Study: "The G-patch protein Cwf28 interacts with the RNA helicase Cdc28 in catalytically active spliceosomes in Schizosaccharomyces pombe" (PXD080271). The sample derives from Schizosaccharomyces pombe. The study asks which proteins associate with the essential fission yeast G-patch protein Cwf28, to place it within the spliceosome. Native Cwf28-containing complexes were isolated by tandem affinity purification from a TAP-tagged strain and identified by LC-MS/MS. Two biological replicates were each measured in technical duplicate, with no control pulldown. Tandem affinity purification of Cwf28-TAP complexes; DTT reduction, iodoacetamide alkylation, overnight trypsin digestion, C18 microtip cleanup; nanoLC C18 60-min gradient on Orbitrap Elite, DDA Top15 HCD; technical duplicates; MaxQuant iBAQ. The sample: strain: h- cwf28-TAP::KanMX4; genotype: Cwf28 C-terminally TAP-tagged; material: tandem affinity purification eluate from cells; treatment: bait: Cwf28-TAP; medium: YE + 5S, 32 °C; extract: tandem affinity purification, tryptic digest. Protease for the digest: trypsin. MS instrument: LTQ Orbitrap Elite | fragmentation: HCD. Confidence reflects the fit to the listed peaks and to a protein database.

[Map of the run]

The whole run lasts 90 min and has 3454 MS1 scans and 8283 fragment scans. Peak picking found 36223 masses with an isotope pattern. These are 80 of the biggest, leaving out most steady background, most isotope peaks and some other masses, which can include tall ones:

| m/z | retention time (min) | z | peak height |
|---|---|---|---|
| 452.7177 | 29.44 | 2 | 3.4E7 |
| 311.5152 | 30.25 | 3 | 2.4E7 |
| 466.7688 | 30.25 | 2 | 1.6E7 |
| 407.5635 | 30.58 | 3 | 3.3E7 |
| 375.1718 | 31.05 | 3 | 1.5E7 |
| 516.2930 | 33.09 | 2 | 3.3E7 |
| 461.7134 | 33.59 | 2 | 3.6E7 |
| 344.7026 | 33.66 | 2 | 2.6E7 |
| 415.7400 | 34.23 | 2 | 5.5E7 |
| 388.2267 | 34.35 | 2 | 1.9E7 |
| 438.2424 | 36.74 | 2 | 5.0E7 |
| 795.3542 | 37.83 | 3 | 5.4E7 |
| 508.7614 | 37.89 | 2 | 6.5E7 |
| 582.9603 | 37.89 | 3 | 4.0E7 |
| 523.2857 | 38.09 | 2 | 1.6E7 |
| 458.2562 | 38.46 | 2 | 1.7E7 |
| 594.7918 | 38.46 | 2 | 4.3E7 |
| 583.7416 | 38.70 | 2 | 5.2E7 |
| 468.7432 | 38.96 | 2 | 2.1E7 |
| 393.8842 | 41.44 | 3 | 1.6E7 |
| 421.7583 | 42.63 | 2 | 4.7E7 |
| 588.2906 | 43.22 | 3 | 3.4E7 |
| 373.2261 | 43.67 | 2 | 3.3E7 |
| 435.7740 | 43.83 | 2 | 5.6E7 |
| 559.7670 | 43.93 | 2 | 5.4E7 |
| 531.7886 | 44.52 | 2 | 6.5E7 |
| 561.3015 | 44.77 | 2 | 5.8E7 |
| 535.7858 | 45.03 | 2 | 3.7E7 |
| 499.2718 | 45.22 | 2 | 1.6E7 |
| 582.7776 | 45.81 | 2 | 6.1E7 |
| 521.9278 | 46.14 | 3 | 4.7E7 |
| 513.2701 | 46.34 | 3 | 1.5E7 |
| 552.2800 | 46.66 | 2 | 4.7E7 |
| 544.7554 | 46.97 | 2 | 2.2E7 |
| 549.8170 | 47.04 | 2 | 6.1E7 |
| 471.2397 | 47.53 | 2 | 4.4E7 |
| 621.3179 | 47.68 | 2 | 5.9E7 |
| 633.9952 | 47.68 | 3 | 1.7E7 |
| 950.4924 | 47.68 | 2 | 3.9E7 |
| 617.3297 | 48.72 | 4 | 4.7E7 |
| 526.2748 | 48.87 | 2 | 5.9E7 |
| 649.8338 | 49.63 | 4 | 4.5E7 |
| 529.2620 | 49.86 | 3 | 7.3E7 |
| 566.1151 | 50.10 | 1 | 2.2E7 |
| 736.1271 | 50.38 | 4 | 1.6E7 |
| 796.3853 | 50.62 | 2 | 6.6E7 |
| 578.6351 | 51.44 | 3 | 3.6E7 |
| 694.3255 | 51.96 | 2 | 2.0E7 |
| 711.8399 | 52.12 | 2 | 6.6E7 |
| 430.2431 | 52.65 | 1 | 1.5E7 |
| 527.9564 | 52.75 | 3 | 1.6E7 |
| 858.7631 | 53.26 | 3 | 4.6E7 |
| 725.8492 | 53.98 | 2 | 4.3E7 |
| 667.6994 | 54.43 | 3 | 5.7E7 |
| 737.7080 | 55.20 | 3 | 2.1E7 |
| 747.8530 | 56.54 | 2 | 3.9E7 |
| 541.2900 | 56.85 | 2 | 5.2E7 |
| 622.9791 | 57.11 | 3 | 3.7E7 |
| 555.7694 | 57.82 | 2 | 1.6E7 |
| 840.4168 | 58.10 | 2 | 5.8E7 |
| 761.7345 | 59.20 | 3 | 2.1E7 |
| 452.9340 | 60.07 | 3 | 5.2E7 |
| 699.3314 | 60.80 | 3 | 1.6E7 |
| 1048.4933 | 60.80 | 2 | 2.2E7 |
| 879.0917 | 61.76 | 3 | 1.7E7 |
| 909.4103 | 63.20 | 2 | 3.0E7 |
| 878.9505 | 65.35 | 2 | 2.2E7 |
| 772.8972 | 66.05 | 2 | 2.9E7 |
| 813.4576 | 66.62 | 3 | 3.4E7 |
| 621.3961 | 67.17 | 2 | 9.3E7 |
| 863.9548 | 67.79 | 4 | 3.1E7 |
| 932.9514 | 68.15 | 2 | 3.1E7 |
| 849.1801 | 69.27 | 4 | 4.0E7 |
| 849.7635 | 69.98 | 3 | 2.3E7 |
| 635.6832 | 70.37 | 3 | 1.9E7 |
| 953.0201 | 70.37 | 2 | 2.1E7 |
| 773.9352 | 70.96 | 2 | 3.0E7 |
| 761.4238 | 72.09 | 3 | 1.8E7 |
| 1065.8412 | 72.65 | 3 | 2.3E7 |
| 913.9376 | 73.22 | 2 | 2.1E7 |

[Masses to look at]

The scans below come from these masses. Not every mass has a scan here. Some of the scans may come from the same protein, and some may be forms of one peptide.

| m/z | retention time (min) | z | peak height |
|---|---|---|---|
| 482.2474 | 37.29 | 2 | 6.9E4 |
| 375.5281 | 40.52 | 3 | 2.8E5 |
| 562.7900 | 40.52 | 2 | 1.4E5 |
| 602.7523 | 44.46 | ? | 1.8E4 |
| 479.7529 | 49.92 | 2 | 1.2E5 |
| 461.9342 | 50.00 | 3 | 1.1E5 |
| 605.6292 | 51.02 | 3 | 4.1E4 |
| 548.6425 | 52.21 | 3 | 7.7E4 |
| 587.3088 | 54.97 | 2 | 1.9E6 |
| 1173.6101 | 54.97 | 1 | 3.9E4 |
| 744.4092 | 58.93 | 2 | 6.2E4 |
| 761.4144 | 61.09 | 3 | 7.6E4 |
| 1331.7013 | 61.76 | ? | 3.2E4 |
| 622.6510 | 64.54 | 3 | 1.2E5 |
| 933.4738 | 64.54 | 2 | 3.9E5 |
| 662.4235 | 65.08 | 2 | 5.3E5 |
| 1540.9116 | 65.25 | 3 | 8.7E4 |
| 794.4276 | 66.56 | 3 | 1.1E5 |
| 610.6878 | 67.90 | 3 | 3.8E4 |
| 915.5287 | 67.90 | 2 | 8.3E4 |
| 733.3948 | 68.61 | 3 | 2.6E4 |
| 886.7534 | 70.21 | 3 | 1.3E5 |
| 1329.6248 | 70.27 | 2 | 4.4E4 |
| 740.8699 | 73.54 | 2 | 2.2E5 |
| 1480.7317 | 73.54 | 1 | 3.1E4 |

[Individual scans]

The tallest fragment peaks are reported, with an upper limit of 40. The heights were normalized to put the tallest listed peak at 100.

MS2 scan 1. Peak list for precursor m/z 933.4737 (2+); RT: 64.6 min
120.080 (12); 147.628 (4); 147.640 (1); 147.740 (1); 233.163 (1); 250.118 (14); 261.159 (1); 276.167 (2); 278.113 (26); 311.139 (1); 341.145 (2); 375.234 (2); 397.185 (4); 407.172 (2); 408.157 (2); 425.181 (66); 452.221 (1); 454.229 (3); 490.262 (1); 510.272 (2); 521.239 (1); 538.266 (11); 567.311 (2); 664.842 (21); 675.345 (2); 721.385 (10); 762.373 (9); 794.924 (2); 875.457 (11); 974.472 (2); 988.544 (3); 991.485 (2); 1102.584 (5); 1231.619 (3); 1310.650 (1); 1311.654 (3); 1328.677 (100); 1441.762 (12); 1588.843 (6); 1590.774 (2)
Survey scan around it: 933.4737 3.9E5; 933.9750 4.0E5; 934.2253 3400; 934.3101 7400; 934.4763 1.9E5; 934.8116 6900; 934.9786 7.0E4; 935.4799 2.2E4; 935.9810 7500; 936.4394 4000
Best match: NYFLPENIISNADVTR, 0.99
Protein: Large ribosomal subunit protein uL4B (rpl401, Q9P784) (or a close relative)
Peak annotations: 276.17 (y2); 375.23 (y3); 490.26 (y4); 675.35 (y6); 762.37 (y7); 875.46 (y8); 988.54 (y9); 1102.58 (y10); 1231.62 (y11); 1328.68 (y12); 664.84 (y12^2); 1441.76 (y13); 721.39 (y13^2); 1588.84 (y14); 794.92 (y14^2); 278.11 (b2); 425.18 (b3); 538.27 (b4); 991.49 (b8); 1590.77 (b14); 1311.65 (y12-NH3); 407.17 (b3-H2O); 408.16 (b3-NH3); 521.24 (b4-NH3); 250.12 (a2); 397.19 (a3); 510.27 (a4); 233.16 (int. FL-CO); 261.16 (int. FL); 311.14 (int. YF); 341.15 (int. PEN); 454.23 (int. LPEN); 567.31 (int. PENII); 120.08 (immonium F)

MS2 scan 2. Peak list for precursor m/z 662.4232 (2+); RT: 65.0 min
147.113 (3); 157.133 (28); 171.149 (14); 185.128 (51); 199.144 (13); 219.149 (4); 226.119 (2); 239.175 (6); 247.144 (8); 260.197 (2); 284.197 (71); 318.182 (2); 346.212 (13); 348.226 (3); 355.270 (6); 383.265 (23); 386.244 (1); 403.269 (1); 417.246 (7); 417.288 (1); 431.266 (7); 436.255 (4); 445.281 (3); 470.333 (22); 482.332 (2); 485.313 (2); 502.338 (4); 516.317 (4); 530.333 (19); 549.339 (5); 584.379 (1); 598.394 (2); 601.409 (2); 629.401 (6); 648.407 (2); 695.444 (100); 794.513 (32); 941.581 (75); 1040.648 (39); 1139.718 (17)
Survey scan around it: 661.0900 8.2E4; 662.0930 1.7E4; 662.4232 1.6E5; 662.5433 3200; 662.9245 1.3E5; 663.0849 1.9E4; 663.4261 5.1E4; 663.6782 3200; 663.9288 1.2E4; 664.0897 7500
Best match: AIVVFVPQPLLK, 0.99
Protein: Small ribosomal subunit protein eS7 (rps7, Q10101)
Peak annotations: 147.11 (y1); 260.20 (y2); 470.33 (y4); 598.39 (y5); 695.44 (y6); 348.23 (y6^2); 794.51 (y7); 941.58 (y8); 1040.65 (y9); 1139.72 (y10); 185.13 (b2); 284.20 (b3); 383.27 (b4); 530.33 (b5); 629.40 (b6); 355.27 (y3-H2O); 157.13 (a2); 502.34 (a5); 601.41 (a6); 171.15 (int. VV-CO); 199.14 (int. VV); 219.15 (int. VF-CO); 226.12 (int. PQ); 247.14 (int. VF); 346.21 (int. VVF); 436.26 (int. PQPL); 445.28 (int. VVFV); 549.34 (int. PQPLL)

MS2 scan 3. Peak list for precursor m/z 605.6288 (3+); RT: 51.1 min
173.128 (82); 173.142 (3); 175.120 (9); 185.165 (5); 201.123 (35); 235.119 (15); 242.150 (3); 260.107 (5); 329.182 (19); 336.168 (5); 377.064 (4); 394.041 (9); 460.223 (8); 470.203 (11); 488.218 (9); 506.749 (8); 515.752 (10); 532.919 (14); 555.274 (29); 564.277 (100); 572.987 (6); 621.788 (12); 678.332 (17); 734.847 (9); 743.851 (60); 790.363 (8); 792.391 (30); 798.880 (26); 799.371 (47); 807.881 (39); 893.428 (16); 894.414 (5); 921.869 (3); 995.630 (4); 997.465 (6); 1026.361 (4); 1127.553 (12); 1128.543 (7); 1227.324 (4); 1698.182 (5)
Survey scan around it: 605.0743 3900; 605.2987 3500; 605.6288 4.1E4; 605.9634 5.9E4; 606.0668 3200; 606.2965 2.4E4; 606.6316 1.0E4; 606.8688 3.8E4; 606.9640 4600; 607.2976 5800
Best match: SLQMIDPHTPEYIDR, 0.99
Protein: Eukaryotic translation initiation factor 3 subunit C (nip1, O14164)
Peak annotations: 175.12 (y1); 792.39 (y6); 893.43 (y7); 515.75 (y8^2); 1127.55 (y9); 564.28 (y9^2); 621.79 (y10^2); 678.33 (y11^2); 743.85 (y12^2); 807.88 (y13^2); 201.12 (b2); 329.18 (b3); 460.22 (b4); 506.75 (y8-H2O^2); 555.27 (y9-H2O^2); 734.85 (y12-H2O^2); 798.88 (y13-H2O^2); 799.37 (y13-NH3^2); 173.13 (a2); 235.12 (int. PH); 242.15 (int. LQ); 260.11 (int. QM); 336.17 (int. PHT); 488.22 (int. QMID)

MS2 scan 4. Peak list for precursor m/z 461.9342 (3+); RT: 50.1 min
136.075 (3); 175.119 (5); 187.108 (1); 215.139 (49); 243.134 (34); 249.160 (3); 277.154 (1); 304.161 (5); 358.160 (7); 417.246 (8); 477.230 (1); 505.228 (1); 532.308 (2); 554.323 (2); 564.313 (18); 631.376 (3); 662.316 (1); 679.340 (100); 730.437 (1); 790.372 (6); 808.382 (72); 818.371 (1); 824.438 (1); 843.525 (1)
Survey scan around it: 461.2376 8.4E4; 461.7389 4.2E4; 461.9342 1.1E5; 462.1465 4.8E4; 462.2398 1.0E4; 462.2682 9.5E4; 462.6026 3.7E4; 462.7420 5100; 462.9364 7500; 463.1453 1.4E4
Best match: YLYTLVVADAKK, 0.90
Protein: Large ribosomal subunit protein eL38B (rpl3802, Q09900) (or a close relative)
Peak annotations: 532.31 (y5); 631.38 (y6); 843.53 (y8); 554.32 (y10^2); 277.15 (b2); 249.16 (a2); 136.08 (immonium Y)
Probably mixed in: IEDFLER [z=2] - 175.12 (y1); 243.13 (b2); 304.16 (y2); 358.16 (b3); 417.25 (y3); 505.23 (b4); 564.31 (y4); 679.34 (y5); 808.38 (y6)

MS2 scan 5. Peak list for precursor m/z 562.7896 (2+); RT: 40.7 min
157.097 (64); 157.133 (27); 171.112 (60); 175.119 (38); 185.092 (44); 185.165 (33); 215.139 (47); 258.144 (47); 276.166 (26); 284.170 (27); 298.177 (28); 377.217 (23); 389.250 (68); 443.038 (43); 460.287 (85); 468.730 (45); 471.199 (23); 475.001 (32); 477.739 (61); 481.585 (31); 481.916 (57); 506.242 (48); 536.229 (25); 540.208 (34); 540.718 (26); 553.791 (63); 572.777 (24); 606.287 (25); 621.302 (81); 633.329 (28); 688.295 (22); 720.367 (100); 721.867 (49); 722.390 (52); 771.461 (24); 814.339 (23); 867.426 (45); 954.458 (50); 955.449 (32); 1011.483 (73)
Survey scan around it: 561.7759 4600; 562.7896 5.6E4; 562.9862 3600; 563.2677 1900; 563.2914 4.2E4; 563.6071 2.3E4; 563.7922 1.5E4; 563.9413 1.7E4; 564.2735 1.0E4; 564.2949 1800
Best match: LGSFSSVYHK, 0.99
Protein: Small ribosomal subunit protein eS7 (rps7, Q10101)
Peak annotations: 284.17 (y2); 633.33 (y5); 720.37 (y6); 867.43 (y7); 954.46 (y8); 477.74 (y8^2); 1011.48 (y9); 506.24 (y9^2); 171.11 (b2); 258.14 (b3); 468.73 (y8-H2O^2); 553.79 (precursor-H2O^2)

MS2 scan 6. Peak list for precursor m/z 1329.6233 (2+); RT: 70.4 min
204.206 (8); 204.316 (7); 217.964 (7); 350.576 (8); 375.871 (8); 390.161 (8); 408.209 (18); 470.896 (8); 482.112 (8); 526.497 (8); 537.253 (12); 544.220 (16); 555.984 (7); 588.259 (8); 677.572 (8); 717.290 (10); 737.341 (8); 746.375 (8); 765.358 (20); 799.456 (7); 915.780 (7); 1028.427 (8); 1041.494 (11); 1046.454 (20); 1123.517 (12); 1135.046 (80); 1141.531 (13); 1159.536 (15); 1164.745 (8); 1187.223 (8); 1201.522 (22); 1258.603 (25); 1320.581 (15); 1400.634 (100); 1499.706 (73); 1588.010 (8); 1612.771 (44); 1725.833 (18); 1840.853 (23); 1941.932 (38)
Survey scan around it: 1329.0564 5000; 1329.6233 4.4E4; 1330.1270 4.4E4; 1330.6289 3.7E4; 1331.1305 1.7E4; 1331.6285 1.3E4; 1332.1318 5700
Best match: SSSQPTETDLLVAQC[Carbamidomethyl]LYDLESSSK, 0.90
Protein: Small ribosomal subunit protein eS7 (rps7, Q10101)
Peak annotations: 408.21 (y4); 537.25 (y5); 765.36 (y7); 1041.49 (y9); 1201.52 (y10); 1400.63 (y12); 1499.71 (y13); 1612.77 (y14); 1725.83 (y15); 1840.85 (y16); 1941.93 (y17); 1135.05 (y20^2); 390.16 (b4); 588.26 (b6); 717.29 (b7); 1046.45 (b10); 1159.54 (b11); 1258.60 (b12); 1141.53 (b11-H2O); 544.22 (int. PTETD)

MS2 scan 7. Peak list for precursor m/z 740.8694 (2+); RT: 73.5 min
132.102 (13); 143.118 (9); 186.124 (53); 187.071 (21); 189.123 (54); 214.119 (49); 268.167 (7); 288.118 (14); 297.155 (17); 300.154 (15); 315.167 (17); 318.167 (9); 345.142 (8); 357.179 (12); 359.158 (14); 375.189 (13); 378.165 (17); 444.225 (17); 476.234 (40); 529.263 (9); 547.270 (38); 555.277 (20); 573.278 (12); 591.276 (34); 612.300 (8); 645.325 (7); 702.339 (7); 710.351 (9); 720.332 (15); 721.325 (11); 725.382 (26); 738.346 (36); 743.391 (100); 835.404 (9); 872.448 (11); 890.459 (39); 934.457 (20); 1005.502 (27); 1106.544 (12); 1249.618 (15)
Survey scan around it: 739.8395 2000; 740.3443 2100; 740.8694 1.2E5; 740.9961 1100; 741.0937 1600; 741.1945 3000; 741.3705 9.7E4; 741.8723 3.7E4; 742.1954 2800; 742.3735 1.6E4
Best match: NVTFEFPVATGEGL, 0.99
Protein: Small ribosomal subunit protein eS7 (rps7, Q10101)
Peak annotations: 132.10 (y1); 189.12 (y2); 318.17 (y3); 375.19 (y4); 476.23 (y5); 547.27 (y6); 743.39 (y8); 890.46 (y9); 214.12 (b2); 315.17 (b3); 591.28 (b5); 738.35 (b6); 835.40 (b7); 934.46 (b8); 1005.50 (b9); 1106.54 (b10); 300.15 (y3-H2O); 357.18 (y4-H2O); 529.26 (y6-H2O); 725.38 (y8-H2O); 872.45 (y9-H2O); 1249.62 (y12-H2O); 297.16 (b3-H2O); 444.23 (b4-H2O); 720.33 (b6-H2O); 721.33 (b6-NH3); 186.12 (a2); 710.35 (a6); 187.07 (int. GE); 268.17 (int. PVA); 288.12 (int. TGE); 345.14 (int. TGEG); 359.16 (int. ATGE); 378.17 (int. TFE); 555.28 (int. PVATGE)

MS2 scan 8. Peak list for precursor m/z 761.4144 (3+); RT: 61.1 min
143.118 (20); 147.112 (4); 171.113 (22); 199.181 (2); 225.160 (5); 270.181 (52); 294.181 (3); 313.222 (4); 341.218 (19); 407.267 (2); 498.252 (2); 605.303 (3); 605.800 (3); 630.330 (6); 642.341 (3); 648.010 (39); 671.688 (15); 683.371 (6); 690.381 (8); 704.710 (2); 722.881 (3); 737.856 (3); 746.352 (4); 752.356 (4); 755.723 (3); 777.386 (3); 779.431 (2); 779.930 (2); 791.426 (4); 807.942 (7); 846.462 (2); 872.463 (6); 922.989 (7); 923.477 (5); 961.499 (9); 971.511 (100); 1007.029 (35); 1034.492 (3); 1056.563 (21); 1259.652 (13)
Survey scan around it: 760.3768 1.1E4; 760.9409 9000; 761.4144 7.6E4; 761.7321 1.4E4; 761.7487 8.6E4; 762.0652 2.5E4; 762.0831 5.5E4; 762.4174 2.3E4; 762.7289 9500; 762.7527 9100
Best match: GIVAPTEGLGKPEEITPADIFK, 0.99
Protein: Eukaryotic translation initiation factor 3 subunit C (nip1, O14164)
Peak annotations: 147.11 (y1); 294.18 (y2); 407.27 (y3); 690.38 (y6); 791.43 (y7); 1259.65 (y11); 630.33 (y11^2); 722.88 (y13^2); 779.43 (y14^2); 807.94 (y15^2); 872.46 (y16^2); 922.99 (y17^2); 971.51 (y18^2); 1007.03 (y19^2); 671.69 (y19^3); 1056.56 (y20^2); 704.71 (y20^3); 171.11 (b2); 270.18 (b3); 341.22 (b4); 143.12 (a2); 313.22 (a4); 498.25 (int. PTEGL); 779.93 (y14^2 13C)

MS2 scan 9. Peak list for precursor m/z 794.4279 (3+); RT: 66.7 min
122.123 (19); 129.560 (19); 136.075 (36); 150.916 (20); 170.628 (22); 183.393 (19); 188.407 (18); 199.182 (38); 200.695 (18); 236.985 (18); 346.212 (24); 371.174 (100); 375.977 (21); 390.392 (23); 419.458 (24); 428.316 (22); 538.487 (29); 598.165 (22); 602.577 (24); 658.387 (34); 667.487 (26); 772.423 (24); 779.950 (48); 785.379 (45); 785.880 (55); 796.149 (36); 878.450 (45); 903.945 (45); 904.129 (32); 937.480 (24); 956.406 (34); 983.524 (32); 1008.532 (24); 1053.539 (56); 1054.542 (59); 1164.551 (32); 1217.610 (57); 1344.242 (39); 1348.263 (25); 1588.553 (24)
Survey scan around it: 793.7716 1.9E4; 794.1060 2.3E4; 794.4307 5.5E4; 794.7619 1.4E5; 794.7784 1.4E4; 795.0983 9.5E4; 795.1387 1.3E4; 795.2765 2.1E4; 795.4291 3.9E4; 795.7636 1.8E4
Best match: no peptide assigned

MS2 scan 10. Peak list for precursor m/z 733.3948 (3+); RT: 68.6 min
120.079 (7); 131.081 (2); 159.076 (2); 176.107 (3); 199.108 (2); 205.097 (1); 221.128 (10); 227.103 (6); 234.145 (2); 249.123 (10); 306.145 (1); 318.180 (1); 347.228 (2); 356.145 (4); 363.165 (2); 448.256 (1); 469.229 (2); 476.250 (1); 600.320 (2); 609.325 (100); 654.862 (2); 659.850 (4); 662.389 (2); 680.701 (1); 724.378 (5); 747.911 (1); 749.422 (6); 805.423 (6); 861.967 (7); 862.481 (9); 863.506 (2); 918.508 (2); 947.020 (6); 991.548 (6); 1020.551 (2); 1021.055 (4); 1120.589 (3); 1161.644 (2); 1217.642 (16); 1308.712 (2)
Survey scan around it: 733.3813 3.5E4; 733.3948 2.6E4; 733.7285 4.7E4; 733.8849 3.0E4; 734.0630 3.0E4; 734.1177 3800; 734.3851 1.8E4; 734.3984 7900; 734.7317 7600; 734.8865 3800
Best match: SAFGLLDSVFGSTTEVAQLKK, 0.90
Protein: Large ribosomal subunit protein uL4B (rpl401, Q9P784)
Peak annotations: 1161.64 (y11); 1308.71 (y12); 654.86 (y12^2); 747.91 (y14^2); 805.42 (y15^2); 861.97 (y16^2); 918.51 (y17^2); 947.02 (y18^2); 1020.55 (y19^2); 680.70 (y19^3); 159.08 (b2); 306.15 (b3); 363.17 (b4); 476.25 (b5); 131.08 (a2); 448.26 (a5); 120.08 (immonium F); 1021.06 (y19^2 13C)
Probably mixed in: FTPEEISAMILSK [z=2] - 234.15 (y2); 249.12 (b2); 347.23 (y3); 662.39 (y6); 749.42 (y7); 991.55 (y9); 1120.59 (y10); 1217.64 (y11)

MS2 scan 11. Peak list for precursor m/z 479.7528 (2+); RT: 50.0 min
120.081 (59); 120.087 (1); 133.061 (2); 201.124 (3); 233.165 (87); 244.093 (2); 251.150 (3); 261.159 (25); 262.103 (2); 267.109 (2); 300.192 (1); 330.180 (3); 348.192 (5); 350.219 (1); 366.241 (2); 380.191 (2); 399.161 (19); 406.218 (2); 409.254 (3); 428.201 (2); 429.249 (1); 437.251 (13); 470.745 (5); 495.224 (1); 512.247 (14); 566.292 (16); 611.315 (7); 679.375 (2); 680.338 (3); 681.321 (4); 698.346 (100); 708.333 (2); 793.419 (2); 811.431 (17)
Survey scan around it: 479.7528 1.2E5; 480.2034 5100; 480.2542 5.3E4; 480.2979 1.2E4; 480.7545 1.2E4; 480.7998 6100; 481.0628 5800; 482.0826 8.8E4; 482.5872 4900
Best match: FLSVLHEN, 0.99
Protein: Large ribosomal subunit protein uL4B (rpl401, Q9P784)
Peak annotations: 133.06 (y1); 262.10 (y2); 399.16 (y3); 512.25 (y4); 611.32 (y5); 698.35 (y6); 811.43 (y7); 406.22 (y7^2); 261.16 (b2); 348.19 (b3); 244.09 (y2-H2O); 495.22 (y4-NH3); 680.34 (y6-H2O); 681.32 (y6-NH3); 793.42 (y7-H2O); 330.18 (b3-H2O); 429.25 (b4-H2O); 233.17 (a2); 470.75 (precursor-H2O^2); 201.12 (int. LS); 251.15 (int. LH); 267.11 (int. HE); 300.19 (int. LSV); 350.22 (int. VLH); 380.19 (int. LHE); 437.25 (int. SVLH); 120.08 (immonium F)

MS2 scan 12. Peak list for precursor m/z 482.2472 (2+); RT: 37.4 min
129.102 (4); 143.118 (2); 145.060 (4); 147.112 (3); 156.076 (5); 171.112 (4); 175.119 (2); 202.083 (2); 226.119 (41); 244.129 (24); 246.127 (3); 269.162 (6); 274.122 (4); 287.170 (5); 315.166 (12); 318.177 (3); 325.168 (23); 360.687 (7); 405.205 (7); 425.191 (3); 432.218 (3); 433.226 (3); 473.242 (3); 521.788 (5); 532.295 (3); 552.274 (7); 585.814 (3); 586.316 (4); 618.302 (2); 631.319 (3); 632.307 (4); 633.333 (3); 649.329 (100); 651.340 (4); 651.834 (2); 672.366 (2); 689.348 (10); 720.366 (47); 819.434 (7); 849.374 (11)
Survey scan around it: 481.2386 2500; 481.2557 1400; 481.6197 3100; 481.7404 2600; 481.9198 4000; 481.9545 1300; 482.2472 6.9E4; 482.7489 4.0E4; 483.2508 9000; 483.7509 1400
Best match: GSVAPFSGNK, 0.99
Protein: Protein gar2 (gar2, P41891)
Peak annotations: 147.11 (y1); 318.18 (y3); 405.21 (y4); 552.27 (y5); 649.33 (y6); 325.17 (y6^2); 720.37 (y7); 360.69 (y7^2); 819.43 (y8); 145.06 (b2); 244.13 (b3); 315.17 (b4); 129.10 (y1-H2O); 631.32 (y6-H2O); 632.31 (y6-NH3); 226.12 (b3-H2O); 287.17 (a4); 473.24 (precursor-H2O^2); 143.12 (int. VA-CO); 171.11 (int. VA)

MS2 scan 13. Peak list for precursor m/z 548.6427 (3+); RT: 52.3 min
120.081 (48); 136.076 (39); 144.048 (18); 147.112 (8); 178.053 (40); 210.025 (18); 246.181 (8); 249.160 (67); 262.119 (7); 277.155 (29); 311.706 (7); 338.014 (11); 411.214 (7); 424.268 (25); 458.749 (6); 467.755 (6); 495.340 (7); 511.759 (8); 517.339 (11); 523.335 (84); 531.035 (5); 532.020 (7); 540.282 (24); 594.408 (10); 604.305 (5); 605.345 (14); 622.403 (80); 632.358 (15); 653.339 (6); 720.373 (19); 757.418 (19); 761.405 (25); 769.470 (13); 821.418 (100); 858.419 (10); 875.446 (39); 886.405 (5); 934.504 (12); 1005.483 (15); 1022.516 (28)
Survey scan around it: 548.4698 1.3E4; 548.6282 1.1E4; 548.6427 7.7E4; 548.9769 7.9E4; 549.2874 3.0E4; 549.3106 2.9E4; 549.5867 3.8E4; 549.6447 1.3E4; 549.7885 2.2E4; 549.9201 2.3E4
Best match: RGPLVVFNEDTGIVK, 0.99
Protein: Large ribosomal subunit protein uL4B (rpl401, Q9P784)
Peak annotations: 147.11 (y1); 246.18 (y2); 517.34 (y5); 632.36 (y6); 761.41 (y7); 875.45 (y8); 1022.52 (y9); 511.76 (y9^2); 424.27 (b4); 523.34 (b5); 622.40 (b6); 311.71 (b6^2); 769.47 (b7); 858.42 (y8-NH3); 1005.48 (y9-NH3); 495.34 (a5); 594.41 (a6); 262.12 (int. FN); 120.08 (immonium F)

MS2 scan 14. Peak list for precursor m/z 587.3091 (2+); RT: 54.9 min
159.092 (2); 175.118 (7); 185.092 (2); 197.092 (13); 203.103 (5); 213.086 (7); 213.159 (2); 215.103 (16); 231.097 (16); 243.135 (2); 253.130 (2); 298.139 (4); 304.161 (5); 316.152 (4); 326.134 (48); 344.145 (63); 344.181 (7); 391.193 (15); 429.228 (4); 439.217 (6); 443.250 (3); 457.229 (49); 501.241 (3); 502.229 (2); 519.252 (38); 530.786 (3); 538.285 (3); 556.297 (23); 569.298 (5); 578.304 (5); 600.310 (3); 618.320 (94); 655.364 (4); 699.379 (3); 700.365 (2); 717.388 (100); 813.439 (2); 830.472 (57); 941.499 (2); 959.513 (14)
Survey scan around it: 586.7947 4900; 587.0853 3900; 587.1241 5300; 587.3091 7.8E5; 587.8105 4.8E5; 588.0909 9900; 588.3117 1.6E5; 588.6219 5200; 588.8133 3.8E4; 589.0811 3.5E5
Best match: [Acetyl]-ATELVVQSER, 0.99
Protein: Small ribosomal subunit protein uS17A (rps1101, P0CT73)
Peak annotations: 175.12 (y1); 304.16 (y2); 391.19 (y3); 519.25 (y4); 618.32 (y5); 717.39 (y6); 830.47 (y7); 959.51 (y8); 530.79 (y9^2); 215.10 (b2); 344.15 (b3); 457.23 (b4); 556.30 (b5); 655.36 (b6); 501.24 (y4-H2O); 502.23 (y4-NH3); 600.31 (y5-H2O); 699.38 (y6-H2O); 700.37 (y6-NH3); 813.44 (y7-NH3); 941.50 (y8-H2O); 197.09 (b2-H2O); 326.13 (b3-H2O); 439.22 (b4-H2O); 538.29 (b5-H2O); 316.15 (a3); 578.30 (precursor-H2O^2); 203.10 (int. TE-CO); 213.09 (int. TE-H2O); 213.16 (int. LV); 231.10 (int. TE); 243.14 (int. EL); 344.18 (int. TEL); 443.25 (int. TELV)

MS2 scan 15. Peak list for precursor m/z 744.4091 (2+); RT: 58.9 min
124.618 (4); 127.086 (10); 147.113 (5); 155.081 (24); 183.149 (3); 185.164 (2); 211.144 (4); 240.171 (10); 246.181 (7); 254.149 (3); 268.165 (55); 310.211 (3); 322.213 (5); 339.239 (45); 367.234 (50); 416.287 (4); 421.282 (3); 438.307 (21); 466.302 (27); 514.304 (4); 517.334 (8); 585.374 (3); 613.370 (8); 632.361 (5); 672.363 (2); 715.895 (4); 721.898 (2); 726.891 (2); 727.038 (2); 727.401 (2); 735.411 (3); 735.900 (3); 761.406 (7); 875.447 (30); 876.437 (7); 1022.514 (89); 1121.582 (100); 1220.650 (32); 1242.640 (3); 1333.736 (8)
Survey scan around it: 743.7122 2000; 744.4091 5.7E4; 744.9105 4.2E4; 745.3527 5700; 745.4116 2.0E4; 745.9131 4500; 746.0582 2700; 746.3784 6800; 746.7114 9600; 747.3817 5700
Against scan 13, the neutral mass is about 156.10 Da lighter. The peaks in common include scan 13's y1, y2, y5, y6, y7, y8 and y9. Moved by the same mass: that scan's b4 to 268.17 (b3 here), b5 to 367.23 (b4 here), b6 to 466.30 (b5 here), b7 to 613.37 (b6 here).
Best match: GPLVVFNEDTGIVK, 0.99
Protein: Large ribosomal subunit protein uL4B (rpl401, Q9P784)
Peak annotations: 147.11 (y1); 246.18 (y2); 416.29 (y4); 517.33 (y5); 632.36 (y6); 761.41 (y7); 875.45 (y8); 1022.51 (y9); 1121.58 (y10); 1220.65 (y11); 1333.74 (y12); 715.90 (y13^2); 155.08 (b2); 268.17 (b3); 367.23 (b4); 466.30 (b5); 613.37 (b6); 1242.64 (b12); 127.09 (a2); 240.17 (a3); 339.24 (a4); 438.31 (a5); 585.37 (a6); 735.90 (precursor-NH3^2); 183.15 (int. PL-CO); 211.14 (int. PL); 310.21 (int. PLV)

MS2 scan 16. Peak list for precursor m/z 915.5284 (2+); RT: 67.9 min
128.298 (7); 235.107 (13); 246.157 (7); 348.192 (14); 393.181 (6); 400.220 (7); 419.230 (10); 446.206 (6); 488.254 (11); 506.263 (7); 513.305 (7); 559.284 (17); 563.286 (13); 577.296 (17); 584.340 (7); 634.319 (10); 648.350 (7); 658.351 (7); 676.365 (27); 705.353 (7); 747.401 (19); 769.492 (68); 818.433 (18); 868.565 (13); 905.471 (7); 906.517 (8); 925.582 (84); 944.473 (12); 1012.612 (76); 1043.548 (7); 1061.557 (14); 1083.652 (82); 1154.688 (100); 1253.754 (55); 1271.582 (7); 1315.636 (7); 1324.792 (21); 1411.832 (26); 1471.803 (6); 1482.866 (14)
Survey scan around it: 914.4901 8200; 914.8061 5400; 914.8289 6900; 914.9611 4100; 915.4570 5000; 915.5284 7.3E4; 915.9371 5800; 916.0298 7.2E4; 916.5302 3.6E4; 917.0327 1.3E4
Best match: YAIASAVAASGVPSLLLAR, 0.99
Protein: Large ribosomal subunit protein uL4B (rpl401, Q9P784)
Peak annotations: 246.16 (y2); 769.49 (y7); 868.57 (y8); 925.58 (y9); 1012.61 (y10); 1083.65 (y11); 1154.69 (y12); 1253.75 (y13); 1324.79 (y14); 1411.83 (y15); 1482.87 (y16); 235.11 (b2); 348.19 (b3); 419.23 (b4); 506.26 (b5); 577.30 (b6); 676.37 (b7); 747.40 (b8); 818.43 (b9); 905.47 (b10); 1061.56 (b12); 1471.80 (b16); 488.25 (b5-H2O); 559.28 (b6-H2O); 658.35 (b7-H2O); 944.47 (b11-H2O); 1043.55 (b12-H2O); 906.52 (precursor-H2O^2)

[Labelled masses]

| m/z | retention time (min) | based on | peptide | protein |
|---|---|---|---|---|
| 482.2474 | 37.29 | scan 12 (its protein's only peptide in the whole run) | GSVAPFSGNK | gar2 (rests on one peptide) |
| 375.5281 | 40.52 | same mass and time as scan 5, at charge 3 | LGSFSSVYHK | rps7 |
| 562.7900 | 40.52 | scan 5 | LGSFSSVYHK | rps7 |
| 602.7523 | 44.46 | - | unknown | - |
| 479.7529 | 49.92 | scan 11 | FLSVLHEN | rpl401 |
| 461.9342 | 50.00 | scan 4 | YLYTLVVADAKK | rpl3802 (or a close relative) |
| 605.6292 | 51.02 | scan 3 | SLQMIDPHTPEYIDR | nip1 |
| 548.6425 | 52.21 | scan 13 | RGPLVVFNEDTGIVK | rpl401 |
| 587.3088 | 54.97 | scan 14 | [Acetyl]-ATELVVQSER | rps1101 |
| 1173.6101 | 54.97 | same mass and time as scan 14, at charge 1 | [Acetyl]-ATELVVQSER | rps1101 |
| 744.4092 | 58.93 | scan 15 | GPLVVFNEDTGIVK | rpl401 |
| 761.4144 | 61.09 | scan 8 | GIVAPTEGLGKPEEITPADIFK | nip1 |
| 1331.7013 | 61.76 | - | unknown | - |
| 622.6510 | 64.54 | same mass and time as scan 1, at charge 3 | NYFLPENIISNADVTR | rpl401 (or a close relative) |
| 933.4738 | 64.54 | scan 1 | NYFLPENIISNADVTR | rpl401 (or a close relative) |
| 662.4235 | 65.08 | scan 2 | AIVVFVPQPLLK | rps7 |
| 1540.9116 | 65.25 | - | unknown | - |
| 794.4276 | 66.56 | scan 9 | unknown | - |
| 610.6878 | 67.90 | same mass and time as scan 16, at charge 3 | YAIASAVAASGVPSLLLAR | rpl401 |
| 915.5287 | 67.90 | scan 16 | YAIASAVAASGVPSLLLAR | rpl401 |
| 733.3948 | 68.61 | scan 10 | SAFGLLDSVFGSTTEVAQLKK | rpl401 |
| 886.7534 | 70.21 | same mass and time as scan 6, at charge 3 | SSSQPTETDLLVAQC[Carbamidomethyl]LYDLESSSK | rps7 |
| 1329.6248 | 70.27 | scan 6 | SSSQPTETDLLVAQC[Carbamidomethyl]LYDLESSSK | rps7 |
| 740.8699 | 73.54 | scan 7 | NVTFEFPVATGEGL | rps7 |
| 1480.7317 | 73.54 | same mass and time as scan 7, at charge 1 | NVTFEFPVATGEGL | rps7 |

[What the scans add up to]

- Scans 1, 10, 11, 13, 15 and 16: 6 peptides of Large ribosomal subunit protein uL4B (rpl401, Q9P784). These scans cover residues 122-140, 205-219, 255-291 and 356-363 of its 363 residues. 1 of the peptides could also come from a close relative.
- Scans 2, 5, 6 and 7: 4 peptides of Small ribosomal subunit protein eS7 (rps7, Q10101). These scans cover residues 11-34, 59-70, 168-177 and 182-195 of its 195 residues.
- Scans 3 and 8: 2 peptides of Eukaryotic translation initiation factor 3 subunit C (nip1, O14164). These scans cover residues 314-335 and 465-479 of its 918 residues.